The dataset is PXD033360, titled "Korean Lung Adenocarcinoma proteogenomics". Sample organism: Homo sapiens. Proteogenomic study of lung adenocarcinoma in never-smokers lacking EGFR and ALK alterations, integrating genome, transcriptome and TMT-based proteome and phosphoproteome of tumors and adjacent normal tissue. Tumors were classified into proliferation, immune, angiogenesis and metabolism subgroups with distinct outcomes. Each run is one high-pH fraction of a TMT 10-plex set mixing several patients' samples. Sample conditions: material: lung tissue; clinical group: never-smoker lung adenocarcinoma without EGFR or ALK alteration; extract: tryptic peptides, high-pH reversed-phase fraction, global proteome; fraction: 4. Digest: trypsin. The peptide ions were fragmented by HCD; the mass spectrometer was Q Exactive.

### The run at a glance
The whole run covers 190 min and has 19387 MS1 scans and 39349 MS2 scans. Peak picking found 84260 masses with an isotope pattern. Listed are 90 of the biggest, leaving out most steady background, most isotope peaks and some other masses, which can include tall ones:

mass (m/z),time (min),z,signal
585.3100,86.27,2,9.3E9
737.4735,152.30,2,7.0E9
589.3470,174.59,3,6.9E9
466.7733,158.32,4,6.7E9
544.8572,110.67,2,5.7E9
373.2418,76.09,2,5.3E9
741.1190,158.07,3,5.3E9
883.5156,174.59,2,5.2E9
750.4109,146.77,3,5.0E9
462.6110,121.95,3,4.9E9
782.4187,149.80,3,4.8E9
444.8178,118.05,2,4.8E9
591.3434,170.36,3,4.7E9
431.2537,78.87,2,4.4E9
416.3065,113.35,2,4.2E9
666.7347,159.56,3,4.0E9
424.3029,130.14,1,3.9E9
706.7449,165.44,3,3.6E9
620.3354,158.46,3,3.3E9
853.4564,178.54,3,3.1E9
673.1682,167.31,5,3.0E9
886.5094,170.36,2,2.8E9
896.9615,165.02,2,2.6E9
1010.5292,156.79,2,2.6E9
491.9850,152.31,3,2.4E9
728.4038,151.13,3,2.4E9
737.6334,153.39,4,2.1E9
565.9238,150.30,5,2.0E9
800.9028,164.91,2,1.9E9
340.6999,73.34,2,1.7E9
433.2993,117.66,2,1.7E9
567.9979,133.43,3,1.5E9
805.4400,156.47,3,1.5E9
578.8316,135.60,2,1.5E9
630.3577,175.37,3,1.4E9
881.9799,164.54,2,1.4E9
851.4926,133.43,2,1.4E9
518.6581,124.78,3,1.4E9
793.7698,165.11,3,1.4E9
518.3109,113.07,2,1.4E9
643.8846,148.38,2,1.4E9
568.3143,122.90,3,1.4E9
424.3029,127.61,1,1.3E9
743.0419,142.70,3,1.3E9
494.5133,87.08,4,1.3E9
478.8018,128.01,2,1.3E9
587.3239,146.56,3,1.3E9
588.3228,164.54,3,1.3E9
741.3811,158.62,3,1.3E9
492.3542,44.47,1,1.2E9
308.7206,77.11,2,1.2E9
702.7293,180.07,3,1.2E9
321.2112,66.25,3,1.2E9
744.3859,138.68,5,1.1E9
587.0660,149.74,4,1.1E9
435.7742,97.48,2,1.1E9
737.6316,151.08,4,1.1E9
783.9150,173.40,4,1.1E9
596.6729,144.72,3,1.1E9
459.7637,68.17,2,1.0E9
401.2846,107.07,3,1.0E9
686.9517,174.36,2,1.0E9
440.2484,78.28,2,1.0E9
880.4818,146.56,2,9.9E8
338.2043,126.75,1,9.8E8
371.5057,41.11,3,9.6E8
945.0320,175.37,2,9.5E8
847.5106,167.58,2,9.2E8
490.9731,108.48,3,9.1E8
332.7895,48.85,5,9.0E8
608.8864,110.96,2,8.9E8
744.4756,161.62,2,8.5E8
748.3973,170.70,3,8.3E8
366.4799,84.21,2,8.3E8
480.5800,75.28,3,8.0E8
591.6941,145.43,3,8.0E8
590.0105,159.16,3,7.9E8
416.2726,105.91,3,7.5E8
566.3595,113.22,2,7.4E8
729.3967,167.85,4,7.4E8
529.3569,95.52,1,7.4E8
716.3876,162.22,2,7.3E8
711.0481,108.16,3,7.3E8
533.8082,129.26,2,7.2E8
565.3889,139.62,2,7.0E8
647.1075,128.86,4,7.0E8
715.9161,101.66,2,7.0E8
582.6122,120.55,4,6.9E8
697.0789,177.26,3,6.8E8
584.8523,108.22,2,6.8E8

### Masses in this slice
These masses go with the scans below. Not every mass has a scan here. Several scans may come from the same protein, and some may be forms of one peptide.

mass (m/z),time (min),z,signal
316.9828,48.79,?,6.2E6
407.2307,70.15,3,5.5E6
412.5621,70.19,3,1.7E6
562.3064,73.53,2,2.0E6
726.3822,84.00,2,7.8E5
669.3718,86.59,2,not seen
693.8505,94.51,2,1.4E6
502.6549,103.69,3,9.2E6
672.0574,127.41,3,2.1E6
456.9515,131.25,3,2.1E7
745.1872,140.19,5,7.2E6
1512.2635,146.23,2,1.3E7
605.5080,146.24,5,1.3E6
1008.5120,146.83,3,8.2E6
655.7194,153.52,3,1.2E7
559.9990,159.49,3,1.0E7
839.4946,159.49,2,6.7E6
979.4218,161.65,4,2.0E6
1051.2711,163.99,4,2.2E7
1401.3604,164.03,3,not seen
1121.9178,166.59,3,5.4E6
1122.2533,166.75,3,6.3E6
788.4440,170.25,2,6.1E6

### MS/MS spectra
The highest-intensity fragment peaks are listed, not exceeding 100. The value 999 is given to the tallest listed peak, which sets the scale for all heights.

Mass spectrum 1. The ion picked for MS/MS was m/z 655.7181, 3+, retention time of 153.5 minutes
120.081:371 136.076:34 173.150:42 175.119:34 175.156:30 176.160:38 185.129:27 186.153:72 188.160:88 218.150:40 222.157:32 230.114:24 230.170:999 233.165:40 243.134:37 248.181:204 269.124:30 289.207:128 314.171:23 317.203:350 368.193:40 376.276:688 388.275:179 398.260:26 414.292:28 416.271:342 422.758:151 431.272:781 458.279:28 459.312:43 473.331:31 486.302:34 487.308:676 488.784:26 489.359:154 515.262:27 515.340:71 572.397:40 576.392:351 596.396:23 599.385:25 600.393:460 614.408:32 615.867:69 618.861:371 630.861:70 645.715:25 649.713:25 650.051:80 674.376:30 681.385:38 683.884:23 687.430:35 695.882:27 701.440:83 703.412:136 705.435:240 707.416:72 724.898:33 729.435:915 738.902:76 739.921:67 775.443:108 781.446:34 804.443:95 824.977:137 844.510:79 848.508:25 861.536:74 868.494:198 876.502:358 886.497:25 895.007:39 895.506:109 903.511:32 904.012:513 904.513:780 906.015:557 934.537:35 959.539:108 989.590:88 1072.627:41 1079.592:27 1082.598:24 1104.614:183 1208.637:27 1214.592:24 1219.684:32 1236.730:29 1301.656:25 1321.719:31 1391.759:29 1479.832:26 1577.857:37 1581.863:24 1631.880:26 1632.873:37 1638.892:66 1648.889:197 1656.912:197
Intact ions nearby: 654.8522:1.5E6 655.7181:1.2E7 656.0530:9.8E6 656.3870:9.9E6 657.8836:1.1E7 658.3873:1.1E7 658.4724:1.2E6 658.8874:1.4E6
Rank 1: (tmt)-SVALEFLDRESIK(tmt) (very strong, 99%)
Matched peaks: immonium F at 120.081, int AL at 185.129, tag ion at 230.170, int LE at 243.134, a1 at 289.207, int ALE at 314.171, b1 at 317.203, y1 at 376.276, a2 at 388.275, b2-H2O at 398.260, b2 at 416.271, y5-NH3(2+) at 422.758, y5(2+) at 431.272, a3 at 459.312, b3 at 487.308, y6(2+) at 488.784, y2 at 489.359, a4 at 572.397, y3 at 576.392, b4 at 600.393, y8(2+) at 618.861, b9(2+) at 630.861, p-H2O(3+) at 649.713, y9-H2O(2+) at 674.376, y4-H2O at 687.430, a5 at 701.440, y4 at 705.435, b5 at 729.435, b11(2+) at 738.902, y10(2+) at 739.921, y11(2+) at 775.443, y12(2+) at 824.977, y5-NH3 at 844.510, a6 at 848.508, y5 at 861.536, b6 at 876.502, y6-NH3 at 959.539, b7 at 989.590, y7-NH3 at 1072.627, b8 at 1104.614, y8-NH3 at 1219.684

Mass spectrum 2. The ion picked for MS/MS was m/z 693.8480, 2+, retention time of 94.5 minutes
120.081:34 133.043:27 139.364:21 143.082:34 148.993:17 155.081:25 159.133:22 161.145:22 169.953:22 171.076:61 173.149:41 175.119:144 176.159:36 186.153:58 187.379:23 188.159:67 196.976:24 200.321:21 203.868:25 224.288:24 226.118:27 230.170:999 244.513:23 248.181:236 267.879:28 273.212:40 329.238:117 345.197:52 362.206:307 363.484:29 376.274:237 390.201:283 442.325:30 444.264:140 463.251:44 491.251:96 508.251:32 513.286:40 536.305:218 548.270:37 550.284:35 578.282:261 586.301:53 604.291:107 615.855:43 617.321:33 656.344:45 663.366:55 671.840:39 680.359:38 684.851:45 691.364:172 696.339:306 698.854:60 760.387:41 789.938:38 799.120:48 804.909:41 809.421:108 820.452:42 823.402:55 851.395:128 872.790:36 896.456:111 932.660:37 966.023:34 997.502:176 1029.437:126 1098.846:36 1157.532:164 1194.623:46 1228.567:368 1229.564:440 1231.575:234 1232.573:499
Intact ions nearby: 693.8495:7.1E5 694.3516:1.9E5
Rank 1: (tmt)-C(cam)TSLC(cam)C(cam)K(tmt) (very strong, 99%)
Matched peaks: immonium C(cam) at 133.043, tag ion at 230.170, a1 at 362.206, y1 at 376.274, b1 at 390.201, a2 at 463.251, b2 at 491.251, y2 at 536.305, a3 at 550.284, b3 at 578.282, a4 at 663.366, p-H2O(2+) at 684.851, b4 at 691.364, y3 at 696.339, y4 at 809.421, a5 at 823.402, b5 at 851.395, y5 at 896.456, y6 at 997.502

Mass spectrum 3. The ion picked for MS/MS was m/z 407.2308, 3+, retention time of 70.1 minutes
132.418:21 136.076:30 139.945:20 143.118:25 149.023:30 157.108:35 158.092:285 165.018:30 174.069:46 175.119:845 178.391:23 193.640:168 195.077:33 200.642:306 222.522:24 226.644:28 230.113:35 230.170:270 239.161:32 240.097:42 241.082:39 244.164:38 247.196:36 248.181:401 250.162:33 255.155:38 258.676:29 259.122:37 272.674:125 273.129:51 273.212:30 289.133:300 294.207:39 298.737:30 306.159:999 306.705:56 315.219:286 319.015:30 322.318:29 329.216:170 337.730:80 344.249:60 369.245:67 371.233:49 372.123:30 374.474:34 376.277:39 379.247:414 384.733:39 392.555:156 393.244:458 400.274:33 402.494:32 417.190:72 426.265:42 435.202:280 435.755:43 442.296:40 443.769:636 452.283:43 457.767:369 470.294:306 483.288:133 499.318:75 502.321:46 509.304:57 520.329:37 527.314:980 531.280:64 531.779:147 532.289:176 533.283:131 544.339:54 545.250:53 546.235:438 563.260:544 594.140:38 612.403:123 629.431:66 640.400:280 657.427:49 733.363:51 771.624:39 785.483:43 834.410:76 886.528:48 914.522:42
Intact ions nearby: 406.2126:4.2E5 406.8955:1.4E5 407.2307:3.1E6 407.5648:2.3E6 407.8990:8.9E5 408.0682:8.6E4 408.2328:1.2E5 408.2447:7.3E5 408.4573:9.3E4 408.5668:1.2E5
Rank 1: (tmt)-RTGIQEMR (very strong, 99%)
Matched peaks: y1-H2O at 157.108, y1-NH3 at 158.092, y1 at 175.119, b1(2+) at 193.640, tag ion at 230.170, b2(2+) at 244.164, b3(2+) at 272.674, y4-H2O(2+) at 273.129, y2-NH3 at 289.133, y2 at 306.159, b4(2+) at 329.216, b5-NH3(2+) at 384.733, b5(2+) at 393.244, y3-H2O at 417.190, y3 at 435.202, b6(2+) at 457.767, b2-NH3 at 470.294, b3-NH3 at 527.314, b3 at 544.339, y4-H2O at 545.250, y4-NH3 at 546.235, y4 at 563.260, a4 at 629.431, b4-NH3 at 640.400, b4 at 657.427, y6 at 733.363, b5 at 785.483, y7 at 834.410, a6 at 886.528, b6 at 914.522

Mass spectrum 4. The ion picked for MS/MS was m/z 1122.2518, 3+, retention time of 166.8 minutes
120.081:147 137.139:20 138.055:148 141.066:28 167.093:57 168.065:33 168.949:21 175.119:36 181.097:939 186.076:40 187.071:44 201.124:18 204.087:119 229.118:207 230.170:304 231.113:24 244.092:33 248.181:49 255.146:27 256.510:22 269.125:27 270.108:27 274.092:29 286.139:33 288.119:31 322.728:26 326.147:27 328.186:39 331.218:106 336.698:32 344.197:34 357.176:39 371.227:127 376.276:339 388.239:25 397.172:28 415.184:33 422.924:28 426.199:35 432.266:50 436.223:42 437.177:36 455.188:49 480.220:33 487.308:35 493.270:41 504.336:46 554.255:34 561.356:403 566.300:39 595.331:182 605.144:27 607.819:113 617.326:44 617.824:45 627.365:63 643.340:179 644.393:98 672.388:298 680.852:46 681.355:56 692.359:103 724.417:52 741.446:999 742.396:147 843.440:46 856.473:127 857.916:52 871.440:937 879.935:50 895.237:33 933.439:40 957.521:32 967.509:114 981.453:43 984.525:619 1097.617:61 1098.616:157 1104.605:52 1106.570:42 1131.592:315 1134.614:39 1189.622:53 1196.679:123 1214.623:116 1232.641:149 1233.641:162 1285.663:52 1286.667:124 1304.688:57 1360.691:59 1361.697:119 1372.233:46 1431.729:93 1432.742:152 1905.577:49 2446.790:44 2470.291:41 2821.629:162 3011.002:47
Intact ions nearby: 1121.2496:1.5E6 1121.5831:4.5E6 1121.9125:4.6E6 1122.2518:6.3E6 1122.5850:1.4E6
Rank 1: (tmt)-TTYFEIFTAGAGTGEVEVVIQDPM(ox)GQK(tmt) via the M+2 peak (moderate, 80%); alternatively (tmt)-TTYFEIFTAGAGTGEVEVVIQDP(ox)MGQK(tmt) via the M+2 peak (very weak, 20%)
Matched peaks (top candidate): immonium F at 120.081, tag ion at 230.170, int TGE-H2O at 270.108, int GEV at 286.139, int TGE at 288.119, int VEV at 328.186, b1 at 331.218, int IQD at 357.176, y1 at 376.276, int GEVE at 415.184, b2 at 432.266, y2-NH3 at 487.308, y2 at 504.336, y3 at 561.356, b3 at 595.331, y4-CH4SO at 644.393, y5-CH4SO at 741.446, b4 at 742.396, a5 at 843.440, y6-CH4SO at 856.473, b5 at 871.440, b6 at 984.525, y8-CH4SO at 1097.617, y8-CH4SO M+1 at 1098.616, b7 at 1131.592, y9-CH4SO at 1196.679, b8-H2O at 1214.623, b8 at 1232.641, b8 M+1 at 1233.641, b9-H2O at 1285.663, b9-H2O M+1 at 1286.667, b10 at 1360.691, b10 M+1 at 1361.697, b11 at 1431.729, b11 M+1 at 1432.742

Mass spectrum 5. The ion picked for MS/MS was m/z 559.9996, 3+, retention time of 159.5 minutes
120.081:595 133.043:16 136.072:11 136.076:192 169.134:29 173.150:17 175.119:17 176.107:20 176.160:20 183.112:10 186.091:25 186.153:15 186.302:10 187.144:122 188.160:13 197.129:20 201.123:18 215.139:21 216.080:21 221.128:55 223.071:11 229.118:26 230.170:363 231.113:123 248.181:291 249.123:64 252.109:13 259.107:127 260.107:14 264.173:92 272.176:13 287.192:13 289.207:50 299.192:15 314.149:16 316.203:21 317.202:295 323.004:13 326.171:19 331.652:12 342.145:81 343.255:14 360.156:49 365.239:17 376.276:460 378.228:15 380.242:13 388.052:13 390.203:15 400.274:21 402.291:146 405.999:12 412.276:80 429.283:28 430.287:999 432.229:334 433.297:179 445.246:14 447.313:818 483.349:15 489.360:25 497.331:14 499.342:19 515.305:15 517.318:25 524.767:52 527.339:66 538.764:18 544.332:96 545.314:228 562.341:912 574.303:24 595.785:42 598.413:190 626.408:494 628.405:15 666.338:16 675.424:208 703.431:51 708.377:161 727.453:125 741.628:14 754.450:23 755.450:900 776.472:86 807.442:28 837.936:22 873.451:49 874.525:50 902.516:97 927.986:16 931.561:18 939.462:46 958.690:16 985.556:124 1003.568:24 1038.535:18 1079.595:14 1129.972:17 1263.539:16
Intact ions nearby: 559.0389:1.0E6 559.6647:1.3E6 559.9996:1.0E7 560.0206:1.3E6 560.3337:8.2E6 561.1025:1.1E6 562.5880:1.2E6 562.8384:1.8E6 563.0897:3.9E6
Rank 1: (tmt)-SLPVEFTIDAK(tmt) (very strong, 99%)
Matched peaks: immonium F at 120.081, int PV-CO at 169.134, int TI-CO at 187.144, int PV at 197.129, int VE-CO at 201.123, int TI at 215.139, int FT-CO at 221.128, int VE at 229.118, tag ion at 230.170, int FT-H2O at 231.113, int FT at 249.123, a1 at 289.207, b1 at 317.202, int PVE at 326.171, y1 at 376.276, a2 at 402.291, b2-H2O at 412.276, b2 at 430.287, y2 at 447.313, a3 at 499.342, b3 at 527.339, y3-H2O at 544.332, y3-NH3 at 545.314, y3 at 562.341, a4 at 598.413, b4 at 626.408, y4 at 675.424, a5 at 727.453, b5 at 755.450, y5 at 776.472, a6 at 874.525, b6 at 902.516, b7-H2O at 985.556, b7 at 1003.568

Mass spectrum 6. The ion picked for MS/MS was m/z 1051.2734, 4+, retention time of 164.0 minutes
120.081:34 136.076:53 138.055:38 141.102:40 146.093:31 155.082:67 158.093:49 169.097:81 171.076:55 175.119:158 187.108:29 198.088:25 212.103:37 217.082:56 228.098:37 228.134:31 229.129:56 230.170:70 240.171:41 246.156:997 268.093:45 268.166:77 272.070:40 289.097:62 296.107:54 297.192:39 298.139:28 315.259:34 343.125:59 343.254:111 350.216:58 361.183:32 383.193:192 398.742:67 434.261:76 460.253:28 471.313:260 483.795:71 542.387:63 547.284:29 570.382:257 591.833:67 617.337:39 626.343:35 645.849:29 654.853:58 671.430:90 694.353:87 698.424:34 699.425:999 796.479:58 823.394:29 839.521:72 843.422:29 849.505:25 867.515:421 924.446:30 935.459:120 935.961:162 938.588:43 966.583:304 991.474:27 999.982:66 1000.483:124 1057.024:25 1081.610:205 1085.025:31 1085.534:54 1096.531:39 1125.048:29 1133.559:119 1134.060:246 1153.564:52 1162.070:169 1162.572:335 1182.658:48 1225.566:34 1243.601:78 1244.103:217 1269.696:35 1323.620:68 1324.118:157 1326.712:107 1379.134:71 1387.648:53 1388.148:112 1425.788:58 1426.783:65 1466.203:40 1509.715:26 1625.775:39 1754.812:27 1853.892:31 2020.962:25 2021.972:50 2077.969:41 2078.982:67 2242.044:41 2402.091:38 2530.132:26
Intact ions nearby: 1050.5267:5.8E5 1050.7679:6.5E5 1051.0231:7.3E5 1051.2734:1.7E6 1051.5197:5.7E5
Rank 1: (tmt)-LQVEPAVDTSGVQC(cam)YGPGIEGQGVFREATTEFSVDAR via the M+3 peak (very strong, 98%)
Matched peaks: immonium F at 120.081, immonium Y at 136.076, int PA-CO at 141.102, int GP at 155.082, y1-NH3 at 158.093, int PA at 169.097, y1 at 175.119, int SV at 187.108, int GPG at 212.103, int DT at 217.082, int QV at 228.134, y2-NH3 at 229.129, tag ion at 230.170, y2 at 246.156, int PAV at 268.166, int QC(cam) at 289.097, int EPA at 298.139, a1 at 315.259, b1 at 343.254, y3 at 361.183, int PAVD at 383.193, y4 at 460.253, b2 at 471.313, a3 at 542.387, y5 at 547.284, b3 at 570.382, a4 at 671.430, y6 at 694.353, b4 at 699.425, b5 at 796.479, y7 at 823.394, a6 at 839.521, b6-H2O at 849.505, b6 at 867.515, y8 at 924.446, y17(2+) at 935.459, y17(2+) M+1 at 935.961, a7 at 938.588, b7 at 966.583, y18-NH3(2+) at 991.474, y18(2+) at 999.982, y18(2+) M+1 at 1000.483, b8 at 1081.610, y20(2+) at 1085.025, y20(2+) M+1 at 1085.534, y10 at 1096.531, y21-NH3(2+) at 1125.048, y21(2+) at 1133.559, y21(2+) M+1 at 1134.060, y22-NH3(2+) at 1153.564, y22(2+) at 1162.070, y22(2+) M+1 at 1162.572, b9 at 1182.658, y11 at 1225.566, y23(2+) at 1243.601, y23(2+) M+1 at 1244.103, b10 at 1269.696, y24(2+) at 1323.620, y24(2+) M+1 at 1324.118, b11 at 1326.712, y25-NH3(2+) at 1379.134, y25(2+) at 1387.648, y25(2+) M+1 at 1388.148, b12 at 1425.788, b12 M+1 at 1426.783

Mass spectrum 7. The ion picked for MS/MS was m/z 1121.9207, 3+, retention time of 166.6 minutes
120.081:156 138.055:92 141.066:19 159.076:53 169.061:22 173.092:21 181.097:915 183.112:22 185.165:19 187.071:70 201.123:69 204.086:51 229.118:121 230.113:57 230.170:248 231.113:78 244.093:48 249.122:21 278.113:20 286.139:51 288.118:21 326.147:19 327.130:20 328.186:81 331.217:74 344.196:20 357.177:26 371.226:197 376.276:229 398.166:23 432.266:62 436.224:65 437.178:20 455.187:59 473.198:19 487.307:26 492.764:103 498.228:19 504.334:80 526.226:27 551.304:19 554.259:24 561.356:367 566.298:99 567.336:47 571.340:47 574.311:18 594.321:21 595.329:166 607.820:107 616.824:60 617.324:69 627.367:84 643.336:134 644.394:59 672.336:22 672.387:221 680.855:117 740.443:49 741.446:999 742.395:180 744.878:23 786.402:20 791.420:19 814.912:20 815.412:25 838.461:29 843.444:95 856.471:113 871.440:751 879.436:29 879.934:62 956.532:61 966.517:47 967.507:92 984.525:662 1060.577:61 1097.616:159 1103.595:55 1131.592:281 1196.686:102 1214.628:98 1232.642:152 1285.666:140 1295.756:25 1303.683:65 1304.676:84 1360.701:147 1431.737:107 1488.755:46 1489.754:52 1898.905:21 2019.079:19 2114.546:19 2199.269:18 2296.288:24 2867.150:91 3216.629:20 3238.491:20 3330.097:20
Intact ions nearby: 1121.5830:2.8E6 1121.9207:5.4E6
Rank 1: (tmt)-TTYFEIFTAGAGTGEVEVVIQDPM(ox)GQK(tmt) via the M+1 peak (weak, 60%); alternatively (tmt)-TTYFEIFTAGAGTGEVEVVIQDP(ox)MGQK(tmt) via the M+1 peak (very weak, 15%); alternatively (tmt)-TTYFEIFTAGAGTGEVEVVIQ(deam)DPM(ox)GQK(tmt) (very weak, 15%)
Matched peaks (top candidate): immonium F at 120.081, int TAG at 230.113, tag ion at 230.170, int GEV at 286.139, int TGE at 288.118, int VEV at 328.186, b1 at 331.217, int IQD at 357.177, y1 at 376.276, b2 at 432.266, y2-NH3 at 487.307, y2 at 504.334, y3 at 561.356, a3 at 567.336, b3 at 595.329, y4-CH4SO at 644.394, y5-CH4SO at 741.446, b4 at 742.395, a5 at 843.444, y6-CH4SO at 856.471, b5 at 871.440, a6 at 956.532, b6 at 984.525, y8-CH4SO at 1097.616, a7 at 1103.595, b7 at 1131.592, y9-CH4SO at 1196.686, b8-H2O at 1214.628, b8 at 1232.642, b9-H2O at 1285.666, y10-CH4SO at 1295.756, b9 at 1303.683, b9 M+1 at 1304.676, b10 at 1360.701, b11 at 1431.737, b12 at 1488.755, b12 M+1 at 1489.754

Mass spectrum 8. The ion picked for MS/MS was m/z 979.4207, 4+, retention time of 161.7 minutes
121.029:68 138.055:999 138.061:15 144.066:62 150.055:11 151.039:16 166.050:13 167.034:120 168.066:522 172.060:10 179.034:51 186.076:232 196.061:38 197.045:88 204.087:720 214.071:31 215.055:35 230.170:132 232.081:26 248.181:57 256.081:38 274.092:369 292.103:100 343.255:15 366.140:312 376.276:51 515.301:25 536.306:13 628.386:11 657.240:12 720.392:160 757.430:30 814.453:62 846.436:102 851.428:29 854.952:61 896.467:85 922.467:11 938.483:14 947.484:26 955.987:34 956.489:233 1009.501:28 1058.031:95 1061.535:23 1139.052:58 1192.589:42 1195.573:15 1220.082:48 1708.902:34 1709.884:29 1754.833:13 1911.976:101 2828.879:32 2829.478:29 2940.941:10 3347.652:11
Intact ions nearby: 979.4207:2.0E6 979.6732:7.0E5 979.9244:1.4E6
Rank 1: (tmt)-LGN(HexNAc4Hex5NeuAc2)WSAMPSC(cam)K(tmt) via the M+1 peak (strong, 90%)
Matched peaks: oxonium HexNAc fragment at 138.055, oxonium HexNAc fragment at 144.066, oxonium HexNAc-2H2O at 168.066, oxonium HexNAc-H2O at 186.076, oxonium HexNAc at 204.087, tag ion at 230.170, oxonium NeuAc-H2O at 274.092, oxonium NeuAc at 292.103, b1 at 343.255, oxonium HexHexNAc at 366.140, y1 at 376.276, y2 at 536.306, oxonium HexHexNAcNeuAc at 657.240, y4 at 720.392, y5 at 851.428, Y0(2+) at 854.952, y6 at 922.467, Y1(2+) at 956.489, y7 at 1009.501, Y2(2+) at 1058.031, Y3(2+) at 1139.052, y8 at 1195.573, Y4(2+) at 1220.082, Y0 at 1708.902, Y1 at 1911.976

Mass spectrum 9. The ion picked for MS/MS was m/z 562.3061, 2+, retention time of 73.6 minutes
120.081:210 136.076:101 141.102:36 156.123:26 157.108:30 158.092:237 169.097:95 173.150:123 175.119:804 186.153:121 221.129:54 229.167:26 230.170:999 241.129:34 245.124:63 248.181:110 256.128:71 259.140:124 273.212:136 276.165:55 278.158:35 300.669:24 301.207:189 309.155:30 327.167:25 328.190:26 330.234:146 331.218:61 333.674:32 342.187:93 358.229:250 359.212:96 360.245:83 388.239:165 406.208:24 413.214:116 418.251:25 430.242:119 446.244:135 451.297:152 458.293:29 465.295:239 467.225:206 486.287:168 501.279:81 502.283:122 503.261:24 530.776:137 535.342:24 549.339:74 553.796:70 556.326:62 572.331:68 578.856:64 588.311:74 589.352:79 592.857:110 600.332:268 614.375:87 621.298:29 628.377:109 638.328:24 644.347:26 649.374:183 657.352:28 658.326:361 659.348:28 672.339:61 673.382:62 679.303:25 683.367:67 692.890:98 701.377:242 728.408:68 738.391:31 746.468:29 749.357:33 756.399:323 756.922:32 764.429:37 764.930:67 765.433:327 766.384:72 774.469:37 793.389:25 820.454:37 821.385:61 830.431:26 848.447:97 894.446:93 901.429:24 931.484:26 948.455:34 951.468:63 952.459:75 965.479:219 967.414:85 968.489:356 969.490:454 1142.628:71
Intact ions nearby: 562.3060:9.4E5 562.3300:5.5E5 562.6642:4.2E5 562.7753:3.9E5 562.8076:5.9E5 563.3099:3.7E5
Rank 1: (tmt)-QQNTFTR (very strong, 99%)
Matched peaks: immonium F at 120.081, y1-H2O at 157.108, y1-NH3 at 158.092, y1 at 175.119, tag ion at 230.170, y2-NH3 at 259.140, y2 at 276.165, a1 at 330.234, b1 at 358.229, y3-NH3 at 406.208, a2 at 458.293, b2 at 486.287, p-NH3(2+) at 553.796, a3 at 572.331, b3 at 600.332, y5-NH3 at 621.298, y5 at 638.328, a4 at 673.382, b4-H2O at 683.367, b4 at 701.377, y6-NH3 at 749.357, y6 at 766.384, a5 at 820.454, b5-H2O at 830.431, b5 at 848.447, b6-H2O at 931.484

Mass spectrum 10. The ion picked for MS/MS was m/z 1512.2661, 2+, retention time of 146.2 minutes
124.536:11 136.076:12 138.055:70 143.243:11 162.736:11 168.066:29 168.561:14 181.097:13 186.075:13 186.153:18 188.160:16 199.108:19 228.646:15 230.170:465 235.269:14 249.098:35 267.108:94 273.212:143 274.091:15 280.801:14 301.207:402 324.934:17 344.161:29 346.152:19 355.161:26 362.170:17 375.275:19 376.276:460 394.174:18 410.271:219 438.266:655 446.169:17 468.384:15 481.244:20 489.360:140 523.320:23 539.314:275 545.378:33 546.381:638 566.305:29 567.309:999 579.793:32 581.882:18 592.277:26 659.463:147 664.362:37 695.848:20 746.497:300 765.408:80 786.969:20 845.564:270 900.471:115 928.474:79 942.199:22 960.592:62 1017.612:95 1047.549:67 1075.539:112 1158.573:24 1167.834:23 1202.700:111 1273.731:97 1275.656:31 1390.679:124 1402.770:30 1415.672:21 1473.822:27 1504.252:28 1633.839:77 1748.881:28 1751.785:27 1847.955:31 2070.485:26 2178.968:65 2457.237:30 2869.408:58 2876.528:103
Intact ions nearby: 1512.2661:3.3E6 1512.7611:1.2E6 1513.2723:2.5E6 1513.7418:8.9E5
Rank 1: (tmt)-AHEPTYFTVDC(cam)AEAGQGDVSIGIK(tmt) (very strong, 99%)
Matched peaks: immonium Y at 136.076, int PT-H2O at 181.097, int PT at 199.108, tag ion at 230.170, int HE-H2O at 249.098, int HE at 267.108, a1 at 273.212, b1 at 301.207, int PTY-H2O at 344.161, int PTY at 362.170, y1 at 376.276, a2 at 410.271, b2 at 438.266, int VDC(cam)A at 446.169, y2 at 489.360, a3 at 539.314, y3 at 546.381, b3 at 567.309, y4 at 659.463, b4 at 664.362, y5 at 746.497, b5 at 765.408, y6 at 845.564, b6 at 928.474, y7 at 960.592, y8 at 1017.612, a7 at 1047.549, b7 at 1075.539, b8-H2O at 1158.573, y10 at 1202.700, y11 at 1273.731, b9 at 1275.656, b10 at 1390.679, y12 at 1402.770, y13 at 1473.822, y14 at 1633.839, y15 at 1748.881, y16 at 1847.955, b18 at 2178.968, y21 at 2457.237

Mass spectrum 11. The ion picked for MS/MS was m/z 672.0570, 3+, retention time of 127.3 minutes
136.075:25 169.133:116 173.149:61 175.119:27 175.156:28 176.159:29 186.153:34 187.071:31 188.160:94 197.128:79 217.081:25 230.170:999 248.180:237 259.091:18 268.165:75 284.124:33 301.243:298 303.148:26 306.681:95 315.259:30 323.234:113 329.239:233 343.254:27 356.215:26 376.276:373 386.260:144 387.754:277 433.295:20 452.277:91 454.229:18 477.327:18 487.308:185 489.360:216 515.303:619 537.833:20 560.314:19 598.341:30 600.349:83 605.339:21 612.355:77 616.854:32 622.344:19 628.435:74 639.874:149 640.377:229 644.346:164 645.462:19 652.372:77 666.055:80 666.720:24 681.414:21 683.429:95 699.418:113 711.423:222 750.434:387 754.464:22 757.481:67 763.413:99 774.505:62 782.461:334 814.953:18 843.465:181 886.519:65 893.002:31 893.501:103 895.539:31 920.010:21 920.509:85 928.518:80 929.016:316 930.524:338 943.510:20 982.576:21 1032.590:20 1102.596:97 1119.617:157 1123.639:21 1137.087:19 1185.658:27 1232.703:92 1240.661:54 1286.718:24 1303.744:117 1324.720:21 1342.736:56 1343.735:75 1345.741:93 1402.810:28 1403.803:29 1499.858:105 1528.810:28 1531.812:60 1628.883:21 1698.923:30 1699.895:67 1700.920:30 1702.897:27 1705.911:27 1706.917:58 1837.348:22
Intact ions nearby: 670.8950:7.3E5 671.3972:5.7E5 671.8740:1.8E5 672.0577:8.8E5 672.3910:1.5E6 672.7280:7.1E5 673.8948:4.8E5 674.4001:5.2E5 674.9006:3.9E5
Rank 1: (tmt)-VGEPVALSEEERLK(tmt) (very strong, 99%)
Matched peaks: int PV-CO at 169.133, int GE at 187.071, int PV at 197.128, int SE at 217.081, tag ion at 230.170, int EE at 259.091, int PVA at 268.165, int GEP at 284.124, a1 at 301.243, y3(2+) at 323.234, b1 at 329.239, y1 at 376.276, b2 at 386.260, y4(2+) at 387.754, y5(2+) at 452.277, a3 at 487.308, y2 at 489.360, b3 at 515.303, y7(2+) at 560.314, b4 at 612.355, y8(2+) at 616.854, y3-NH3 at 628.435, y3 at 645.462, y9(2+) at 652.372, p-H2O(3+) at 666.055, a5 at 683.429, b5 at 711.423, y11(2+) at 750.434, a6 at 754.464, y4-NH3 at 757.481, b12(2+) at 763.413, y4 at 774.505, b6 at 782.461, y12(2+) at 814.953, y13(2+) at 843.465, y5-NH3 at 886.519, b7 at 895.539, b8 at 982.576, y6 at 1032.590, y7-NH3 at 1102.596, y7 at 1119.617, y8 at 1232.703, b10 at 1240.661, y9-NH3 at 1286.718, y9 at 1303.744, y10 at 1402.810, y10 M+1 at 1403.803, y11 at 1499.858

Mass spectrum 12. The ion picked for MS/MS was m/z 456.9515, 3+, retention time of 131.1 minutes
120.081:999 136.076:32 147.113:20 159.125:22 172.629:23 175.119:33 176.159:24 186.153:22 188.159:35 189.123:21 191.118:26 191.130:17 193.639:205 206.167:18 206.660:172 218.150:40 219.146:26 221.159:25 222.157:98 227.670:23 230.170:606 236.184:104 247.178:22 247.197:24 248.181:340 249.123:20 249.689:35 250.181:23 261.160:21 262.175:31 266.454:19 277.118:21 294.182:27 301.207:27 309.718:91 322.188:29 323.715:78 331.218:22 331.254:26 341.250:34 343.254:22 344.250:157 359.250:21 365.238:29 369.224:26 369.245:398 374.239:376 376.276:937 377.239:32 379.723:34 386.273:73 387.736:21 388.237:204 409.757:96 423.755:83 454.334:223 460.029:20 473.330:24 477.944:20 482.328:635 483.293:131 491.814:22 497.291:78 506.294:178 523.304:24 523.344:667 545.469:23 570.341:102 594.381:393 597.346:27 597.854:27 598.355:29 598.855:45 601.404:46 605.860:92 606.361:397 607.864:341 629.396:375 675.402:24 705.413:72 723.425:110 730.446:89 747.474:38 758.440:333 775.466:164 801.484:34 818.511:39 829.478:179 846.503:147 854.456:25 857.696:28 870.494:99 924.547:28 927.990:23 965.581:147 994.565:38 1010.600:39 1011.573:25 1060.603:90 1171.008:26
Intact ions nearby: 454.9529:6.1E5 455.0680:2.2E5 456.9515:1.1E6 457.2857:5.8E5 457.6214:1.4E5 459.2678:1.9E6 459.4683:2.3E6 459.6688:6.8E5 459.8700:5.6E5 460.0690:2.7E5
Rank 1: (tmt)-RIFEAFK(tmt) (very strong, 99%)
Matched peaks: immonium F at 120.081, b1(2+) at 193.639, tag ion at 230.170, int FE-CO at 249.123, b2(2+) at 250.181, int IF at 261.160, y2(2+) at 262.175, int FE at 277.118, b3(2+) at 323.715, y1-NH3 at 359.250, y1 at 376.276, b4-NH3(2+) at 379.723, b1 at 386.273, b4(2+) at 388.237, b5(2+) at 423.755, b2-NH3 at 482.328, b6(2+) at 497.291, y2 at 523.344, y3 at 594.381, b3-NH3 at 629.396, y4-H2O at 705.413, y4 at 723.425, a4 at 747.474, b4-NH3 at 758.440, b4 at 775.466, a5 at 818.511, b5-NH3 at 829.478, b5 at 846.503, y5 at 870.494

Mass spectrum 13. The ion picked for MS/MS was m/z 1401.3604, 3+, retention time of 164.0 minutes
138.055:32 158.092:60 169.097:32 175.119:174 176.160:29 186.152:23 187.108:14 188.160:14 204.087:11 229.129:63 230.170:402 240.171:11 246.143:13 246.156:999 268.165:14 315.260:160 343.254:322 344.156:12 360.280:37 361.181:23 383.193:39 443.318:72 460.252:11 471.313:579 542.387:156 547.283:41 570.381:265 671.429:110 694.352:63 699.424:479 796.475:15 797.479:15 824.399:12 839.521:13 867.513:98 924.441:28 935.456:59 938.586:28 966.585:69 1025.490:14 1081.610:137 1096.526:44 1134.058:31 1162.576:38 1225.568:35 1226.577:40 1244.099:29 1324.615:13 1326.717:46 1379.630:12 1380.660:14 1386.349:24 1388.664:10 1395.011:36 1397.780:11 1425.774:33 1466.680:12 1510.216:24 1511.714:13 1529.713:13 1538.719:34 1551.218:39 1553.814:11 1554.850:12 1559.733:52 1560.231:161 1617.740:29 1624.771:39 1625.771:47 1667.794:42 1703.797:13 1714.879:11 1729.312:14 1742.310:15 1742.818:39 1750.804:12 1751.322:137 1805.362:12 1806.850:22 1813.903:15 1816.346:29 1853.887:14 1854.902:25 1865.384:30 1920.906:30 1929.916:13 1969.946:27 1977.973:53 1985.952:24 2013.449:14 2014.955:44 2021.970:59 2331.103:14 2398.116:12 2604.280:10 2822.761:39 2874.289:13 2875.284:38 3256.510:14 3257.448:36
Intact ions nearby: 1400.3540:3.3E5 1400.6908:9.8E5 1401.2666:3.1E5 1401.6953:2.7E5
Rank 1: (tmt)-LQVEPAVDTSGVQC(cam)YGPGIEGQ(deam)GVFREATTEFSVDAR via the M+2 peak (weak, 45%); alternatively (tmt)-LQVEPAVDTSGVQC(cam)YGPGIEGQGVFREATTEFSVDAR via the M+3 peak (very weak, 25%); alternatively (tmt)-LQVEPAVDTSGVQ(deam)C(cam)YGPGIEGQGVFREATTEFSVDAR via the M+2 peak (very weak, 15%)
Matched peaks (top candidate): y1-NH3 at 158.092, int PA at 169.097, y1 at 175.119, int SV at 187.108, y2-NH3 at 229.129, tag ion at 230.170, y2 at 246.156, int PAV at 268.165, a1 at 315.260, b1 at 343.254, y3-NH3 at 344.156, y3 at 361.181, int PAVD at 383.193, a2 at 443.318, y4 at 460.252, b2 at 471.313, a3 at 542.387, y5 at 547.283, b3 at 570.381, a4 at 671.429, y6 at 694.352, b4 at 699.424, b5 at 796.475, b5 M+1 at 797.479, a6 at 839.521, b6 at 867.513, y8 at 924.441, a7 at 938.586, b7 at 966.585, y9 at 1025.490, b8 at 1081.610, y10 at 1096.526, y21(2+) at 1134.058, y22(2+) at 1162.576, y11 at 1225.568, y11 M+1 at 1226.577, y23(2+) at 1244.099, b11 at 1326.717, y25-NH3(2+) at 1379.630, p-NH3(3+) at 1395.011, a12 at 1397.780, b12 at 1425.774, y13-NH3 at 1511.714, y29-H2O(2+) at 1551.218, b13 at 1553.814, y29(2+) at 1560.231, y30(2+) at 1617.740, y15-NH3 at 1667.794, y33-H2O(2+) at 1742.310, y33-NH3(2+) at 1742.818, y33(2+) at 1751.322, y34-H2O(2+) at 1806.850, y17-NH3 at 1853.887, y17-NH3 M+1 at 1854.902, y35(2+) at 1865.384, y36-NH3(2+) at 1920.906, b35(2+) at 1977.973, b36(2+) at 2013.449

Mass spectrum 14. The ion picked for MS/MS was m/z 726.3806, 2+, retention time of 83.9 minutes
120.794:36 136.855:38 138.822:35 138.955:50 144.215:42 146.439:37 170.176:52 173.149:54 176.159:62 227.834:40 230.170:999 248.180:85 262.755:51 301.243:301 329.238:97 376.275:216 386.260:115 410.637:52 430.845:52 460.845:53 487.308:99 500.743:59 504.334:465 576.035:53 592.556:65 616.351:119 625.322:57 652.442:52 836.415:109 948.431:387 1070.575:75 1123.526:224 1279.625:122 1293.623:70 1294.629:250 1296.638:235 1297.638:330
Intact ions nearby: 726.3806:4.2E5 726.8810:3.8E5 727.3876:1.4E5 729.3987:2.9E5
Rank 1: (tmt)-VGTEC(cam)GN(deam)QK(tmt) (very strong, 99%)
Matched peaks: tag ion at 230.170, a1 at 301.243, b1 at 329.238, y1 at 376.275, b2 at 386.260, b3 at 487.308, y2 at 504.334, b4 at 616.351, y5 at 836.415, b7 at 948.431, y8 at 1123.526

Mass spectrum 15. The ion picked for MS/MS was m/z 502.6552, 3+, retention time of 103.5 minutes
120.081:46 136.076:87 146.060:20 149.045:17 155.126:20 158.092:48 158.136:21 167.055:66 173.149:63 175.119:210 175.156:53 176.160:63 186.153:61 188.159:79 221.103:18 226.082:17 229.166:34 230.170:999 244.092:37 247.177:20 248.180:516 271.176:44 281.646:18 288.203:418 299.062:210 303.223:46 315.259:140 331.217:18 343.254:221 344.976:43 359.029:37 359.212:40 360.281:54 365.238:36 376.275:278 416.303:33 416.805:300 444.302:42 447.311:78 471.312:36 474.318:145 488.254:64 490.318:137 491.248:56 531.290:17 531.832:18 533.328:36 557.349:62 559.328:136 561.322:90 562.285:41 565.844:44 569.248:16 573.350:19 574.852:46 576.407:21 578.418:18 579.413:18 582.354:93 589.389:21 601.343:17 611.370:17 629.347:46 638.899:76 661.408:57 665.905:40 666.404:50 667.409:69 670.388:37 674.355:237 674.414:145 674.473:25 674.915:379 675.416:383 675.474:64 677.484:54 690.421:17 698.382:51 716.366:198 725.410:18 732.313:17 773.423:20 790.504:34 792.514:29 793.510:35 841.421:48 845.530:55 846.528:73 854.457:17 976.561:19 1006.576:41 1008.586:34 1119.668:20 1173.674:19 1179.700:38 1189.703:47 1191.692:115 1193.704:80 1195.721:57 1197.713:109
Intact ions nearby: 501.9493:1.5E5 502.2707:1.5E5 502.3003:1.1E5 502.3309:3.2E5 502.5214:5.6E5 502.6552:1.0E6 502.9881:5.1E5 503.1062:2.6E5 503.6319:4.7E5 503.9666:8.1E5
Rank 1: (tmt)-LTDDVK(tmt)K(tmt) (very strong, 99%)
Matched peaks: tag ion at 230.170, a1 at 315.259, b1 at 343.254, y1 at 376.275, a2 at 416.303, y3(2+) at 416.805, b2 at 444.302, y4(2+) at 474.318, y5(2+) at 531.832, b3 at 559.328, b6(2+) at 565.844, y6-H2O(2+) at 573.350, y6(2+) at 582.354, b4 at 674.355, b5 at 773.423

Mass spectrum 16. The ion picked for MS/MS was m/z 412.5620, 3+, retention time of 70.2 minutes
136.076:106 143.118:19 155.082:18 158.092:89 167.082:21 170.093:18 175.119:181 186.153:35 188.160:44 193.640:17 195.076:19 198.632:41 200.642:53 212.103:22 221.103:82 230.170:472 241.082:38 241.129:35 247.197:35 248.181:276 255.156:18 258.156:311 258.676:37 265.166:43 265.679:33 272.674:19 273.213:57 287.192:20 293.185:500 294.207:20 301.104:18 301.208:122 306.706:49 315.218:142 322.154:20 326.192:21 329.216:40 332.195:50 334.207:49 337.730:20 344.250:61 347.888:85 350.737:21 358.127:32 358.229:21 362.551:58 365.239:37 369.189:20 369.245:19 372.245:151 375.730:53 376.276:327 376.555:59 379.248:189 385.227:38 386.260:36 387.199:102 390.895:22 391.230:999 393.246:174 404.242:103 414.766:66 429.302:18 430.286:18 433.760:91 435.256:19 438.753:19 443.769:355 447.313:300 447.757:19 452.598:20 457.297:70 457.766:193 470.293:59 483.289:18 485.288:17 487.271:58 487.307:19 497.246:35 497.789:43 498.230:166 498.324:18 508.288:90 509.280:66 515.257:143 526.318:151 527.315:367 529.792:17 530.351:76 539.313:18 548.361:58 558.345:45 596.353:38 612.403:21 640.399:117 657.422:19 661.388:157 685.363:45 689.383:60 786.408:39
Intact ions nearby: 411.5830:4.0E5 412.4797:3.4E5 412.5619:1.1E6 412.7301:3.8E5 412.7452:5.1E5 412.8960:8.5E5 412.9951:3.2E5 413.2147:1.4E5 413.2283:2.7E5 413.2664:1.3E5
Against scan 3, this peptide measures about 15.99 Da heavier. Shared peaks include that scan's b1(2+), b3(2+), b4, b4(2+), b5(2+), b6(2+) and y1. Shifted by that mass: that scan's y2 to 322.154.
Rank 1: (tmt)-RTGIQEM(ox)R (strong, 90%)
Matched peaks: y1-NH3 at 158.092, y1 at 175.119, b1(2+) at 193.640, tag ion at 230.170, y2-CH4SO at 258.156, b3(2+) at 272.674, y2 at 322.154, b4(2+) at 329.216, y3-CH4SO at 387.199, p-CH4SO(3+) at 391.230, b5(2+) at 393.246, b6(2+) at 457.766, b2-NH3 at 470.293, y4-CH4SO at 515.257, b3-NH3 at 527.315, b4-NH3 at 640.399, b4 at 657.422, y6-CH4SO at 685.363, y7-CH4SO at 786.408

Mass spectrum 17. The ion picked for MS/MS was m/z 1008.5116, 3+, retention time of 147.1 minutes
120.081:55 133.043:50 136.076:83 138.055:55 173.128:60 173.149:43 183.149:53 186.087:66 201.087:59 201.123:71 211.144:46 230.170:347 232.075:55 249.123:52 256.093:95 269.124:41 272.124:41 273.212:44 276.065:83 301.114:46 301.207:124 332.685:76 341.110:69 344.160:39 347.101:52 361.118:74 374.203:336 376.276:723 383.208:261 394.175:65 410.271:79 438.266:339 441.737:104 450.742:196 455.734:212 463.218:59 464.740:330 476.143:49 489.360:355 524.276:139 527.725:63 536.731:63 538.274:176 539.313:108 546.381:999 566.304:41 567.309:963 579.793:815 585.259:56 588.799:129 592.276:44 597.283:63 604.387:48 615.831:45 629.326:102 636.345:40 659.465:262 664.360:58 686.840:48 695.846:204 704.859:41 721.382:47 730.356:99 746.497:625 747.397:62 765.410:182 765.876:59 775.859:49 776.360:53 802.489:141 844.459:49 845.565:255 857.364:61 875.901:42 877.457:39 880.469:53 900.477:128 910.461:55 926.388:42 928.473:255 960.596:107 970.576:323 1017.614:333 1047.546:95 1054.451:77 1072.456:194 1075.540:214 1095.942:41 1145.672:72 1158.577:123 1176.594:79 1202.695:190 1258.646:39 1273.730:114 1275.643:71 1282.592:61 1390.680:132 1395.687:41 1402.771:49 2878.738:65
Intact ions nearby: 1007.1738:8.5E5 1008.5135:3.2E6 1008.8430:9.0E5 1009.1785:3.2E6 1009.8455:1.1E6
Same neutral mass as scan 10, in a different charge state. Recurring here: that scan's y4, y5, y6, y7, y8, y10, y11 and y12.
Rank 1: (tmt)-AHEPTYFTVDC(cam)AEAGQGDVSIGIK(tmt) (very strong, 99%)
Matched peaks: immonium F at 120.081, immonium C(cam) at 133.043, immonium Y at 136.076, int TV-CO at 173.128, int GQ at 186.087, int AE at 201.087, int TV at 201.123, tag ion at 230.170, int C(cam)A at 232.075, int FT at 249.123, int AEA at 272.124, a1 at 273.212, int DC(cam) at 276.065, int QGD at 301.114, b1 at 301.207, b4(2+) at 332.685, int DC(cam)A at 347.101, int C(cam)AE at 361.118, b5-H2O(2+) at 374.203, y1 at 376.276, b5(2+) at 383.208, a2 at 410.271, b2 at 438.266, b6-H2O(2+) at 455.734, int FTVD at 463.218, b6(2+) at 464.740, int DC(cam)AE at 476.143, y2 at 489.360, b7(2+) at 538.274, a3 at 539.313, y3 at 546.381, b3 at 567.309, b8-H2O(2+) at 579.793, b8(2+) at 588.799, b9-H2O(2+) at 629.326, y4 at 659.465, b4 at 664.360, b10-H2O(2+) at 686.840, b10(2+) at 695.846, y5 at 746.497, b5-H2O at 747.397, b5 at 765.410, b11(2+) at 775.859, b11(2+) M+1 at 776.360, y6 at 845.565, b13(2+) at 875.901, a6 at 900.477, b6-H2O at 910.461, b6 at 928.473, y7 at 960.596, y8 at 1017.614, a7 at 1047.546, b7 at 1075.540, y9 at 1145.672, b8-H2O at 1158.577, b8 at 1176.594, y10 at 1202.695, y11 at 1273.730, b10 at 1390.680, y12 at 1402.771

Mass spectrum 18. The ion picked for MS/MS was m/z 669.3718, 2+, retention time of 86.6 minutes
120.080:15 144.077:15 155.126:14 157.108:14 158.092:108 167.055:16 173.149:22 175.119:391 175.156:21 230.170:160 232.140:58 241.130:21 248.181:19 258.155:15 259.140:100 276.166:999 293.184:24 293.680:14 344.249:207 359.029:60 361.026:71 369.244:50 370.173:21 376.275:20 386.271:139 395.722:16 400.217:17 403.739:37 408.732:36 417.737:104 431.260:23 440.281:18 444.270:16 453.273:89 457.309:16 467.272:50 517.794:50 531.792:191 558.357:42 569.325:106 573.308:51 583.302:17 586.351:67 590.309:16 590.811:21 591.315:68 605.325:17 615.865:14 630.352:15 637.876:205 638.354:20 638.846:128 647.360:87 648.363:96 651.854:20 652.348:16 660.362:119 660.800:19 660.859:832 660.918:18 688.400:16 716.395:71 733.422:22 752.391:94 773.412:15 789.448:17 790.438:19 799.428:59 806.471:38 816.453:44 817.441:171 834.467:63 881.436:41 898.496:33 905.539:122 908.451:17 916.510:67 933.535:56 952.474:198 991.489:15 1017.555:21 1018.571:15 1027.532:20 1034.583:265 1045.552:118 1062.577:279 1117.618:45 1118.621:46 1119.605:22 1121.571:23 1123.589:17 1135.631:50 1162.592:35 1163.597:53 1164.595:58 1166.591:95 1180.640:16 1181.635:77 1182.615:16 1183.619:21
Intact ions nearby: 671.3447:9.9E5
Rank 1: (tmt)-RAEFTVETR (very strong, 99%)
Matched peaks: immonium F at 120.080, y1-H2O at 157.108, y1-NH3 at 158.092, y1 at 175.119, tag ion at 230.170, y2-H2O at 258.155, y2-NH3 at 259.140, y2 at 276.166, b1 at 386.271, b5-H2O(2+) at 408.732, b5(2+) at 417.737, b2-NH3 at 440.281, b2 at 457.309, b6(2+) at 467.272, b7(2+) at 531.792, a3 at 558.357, b3-NH3 at 569.325, b8-H2O(2+) at 573.308, b3 at 586.351, y5 at 605.325, p-H2O(2+) at 660.362, p-NH3(2+) at 660.859, b4-NH3 at 716.395, b4 at 733.422, y6 at 752.391, a5 at 806.471, b5-H2O at 816.453, b5-NH3 at 817.441, b5 at 834.467, y7 at 881.436, a6 at 905.539, b6-NH3 at 916.510, b6 at 933.535, y8 at 952.474, a7 at 1034.583, b7-NH3 at 1045.552, b7 at 1062.577

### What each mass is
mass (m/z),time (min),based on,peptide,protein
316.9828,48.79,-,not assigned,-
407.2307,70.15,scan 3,(tmt)-RTGIQEMR,SF3B2
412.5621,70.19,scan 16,(tmt)-RTGIQEM(ox)R,SF3B2
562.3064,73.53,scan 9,(tmt)-QQNTFTR,FLNA (or a close relative)
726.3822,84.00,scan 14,(tmt)-VGTEC(cam)GN(deam)QK(tmt),FLNA
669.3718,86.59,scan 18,(tmt)-RAEFTVETR,FLNA
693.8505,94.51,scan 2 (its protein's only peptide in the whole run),(tmt)-C(cam)TSLC(cam)C(cam)K(tmt),CRBN (rests on one peptide)
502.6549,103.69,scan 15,(tmt)-LTDDVK(tmt)K(tmt),SF3B2
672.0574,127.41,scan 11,(tmt)-VGEPVALSEEERLK(tmt),SF3B2
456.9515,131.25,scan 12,(tmt)-RIFEAFK(tmt),SF3B2
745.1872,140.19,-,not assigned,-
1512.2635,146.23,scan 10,(tmt)-AHEPTYFTVDC(cam)AEAGQGDVSIGIK(tmt),FLNA
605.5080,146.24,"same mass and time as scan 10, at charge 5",(tmt)-AHEPTYFTVDC(cam)AEAGQGDVSIGIK(tmt),FLNA
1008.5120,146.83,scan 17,(tmt)-AHEPTYFTVDC(cam)AEAGQGDVSIGIK(tmt),FLNA
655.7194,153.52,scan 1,(tmt)-SVALEFLDRESIK(tmt),FLNA (or a close relative)
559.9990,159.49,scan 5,(tmt)-SLPVEFTIDAK(tmt),FLNA
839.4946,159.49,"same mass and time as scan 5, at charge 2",(tmt)-SLPVEFTIDAK(tmt),FLNA
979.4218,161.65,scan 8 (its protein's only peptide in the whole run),(tmt)-LGN(HexNAc4Hex5NeuAc2)WSAMPSC(cam)K(tmt) via the M+1 peak,APOH (rests on one peptide)
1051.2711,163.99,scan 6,(tmt)-LQVEPAVDTSGVQC(cam)YGPGIEGQGVFREATTEFSVDAR via the M+3 peak,FLNA
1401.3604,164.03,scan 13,(tmt)-LQVEPAVDTSGVQC(cam)YGPGIEGQ(deam)GVFREATTEFSVDAR via the M+2 peak (uncertain),FLNA
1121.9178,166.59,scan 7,(tmt)-TTYFEIFTAGAGTGEVEVVIQDPM(ox)GQK(tmt) via the M+1 peak (modification uncertain),FLNA
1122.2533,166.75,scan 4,(tmt)-TTYFEIFTAGAGTGEVEVVIQDPM(ox)GQK(tmt) via the M+2 peak (site uncertain),FLNA
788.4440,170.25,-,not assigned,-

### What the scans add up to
- Scans 1, 4, 5, 6, 7, 9, 10, 13, 14, 17 and 18: 8 peptides of Filamin-A (FLNA, P21333). These scans cover residues 45-51, 108-120, 301-309, 401-427, 570-578, 786-809, 1247-1283 and 1563-1573 of its 2647 residues. 2 of the peptides could also come from a close relative.
- Scans 3, 11, 12, 15 and 16: 4 peptides of Splicing factor 3B subunit 2 (SF3B2, Q13435). These scans cover residues 135-148, 388-401 and 530-537 of its 895 residues.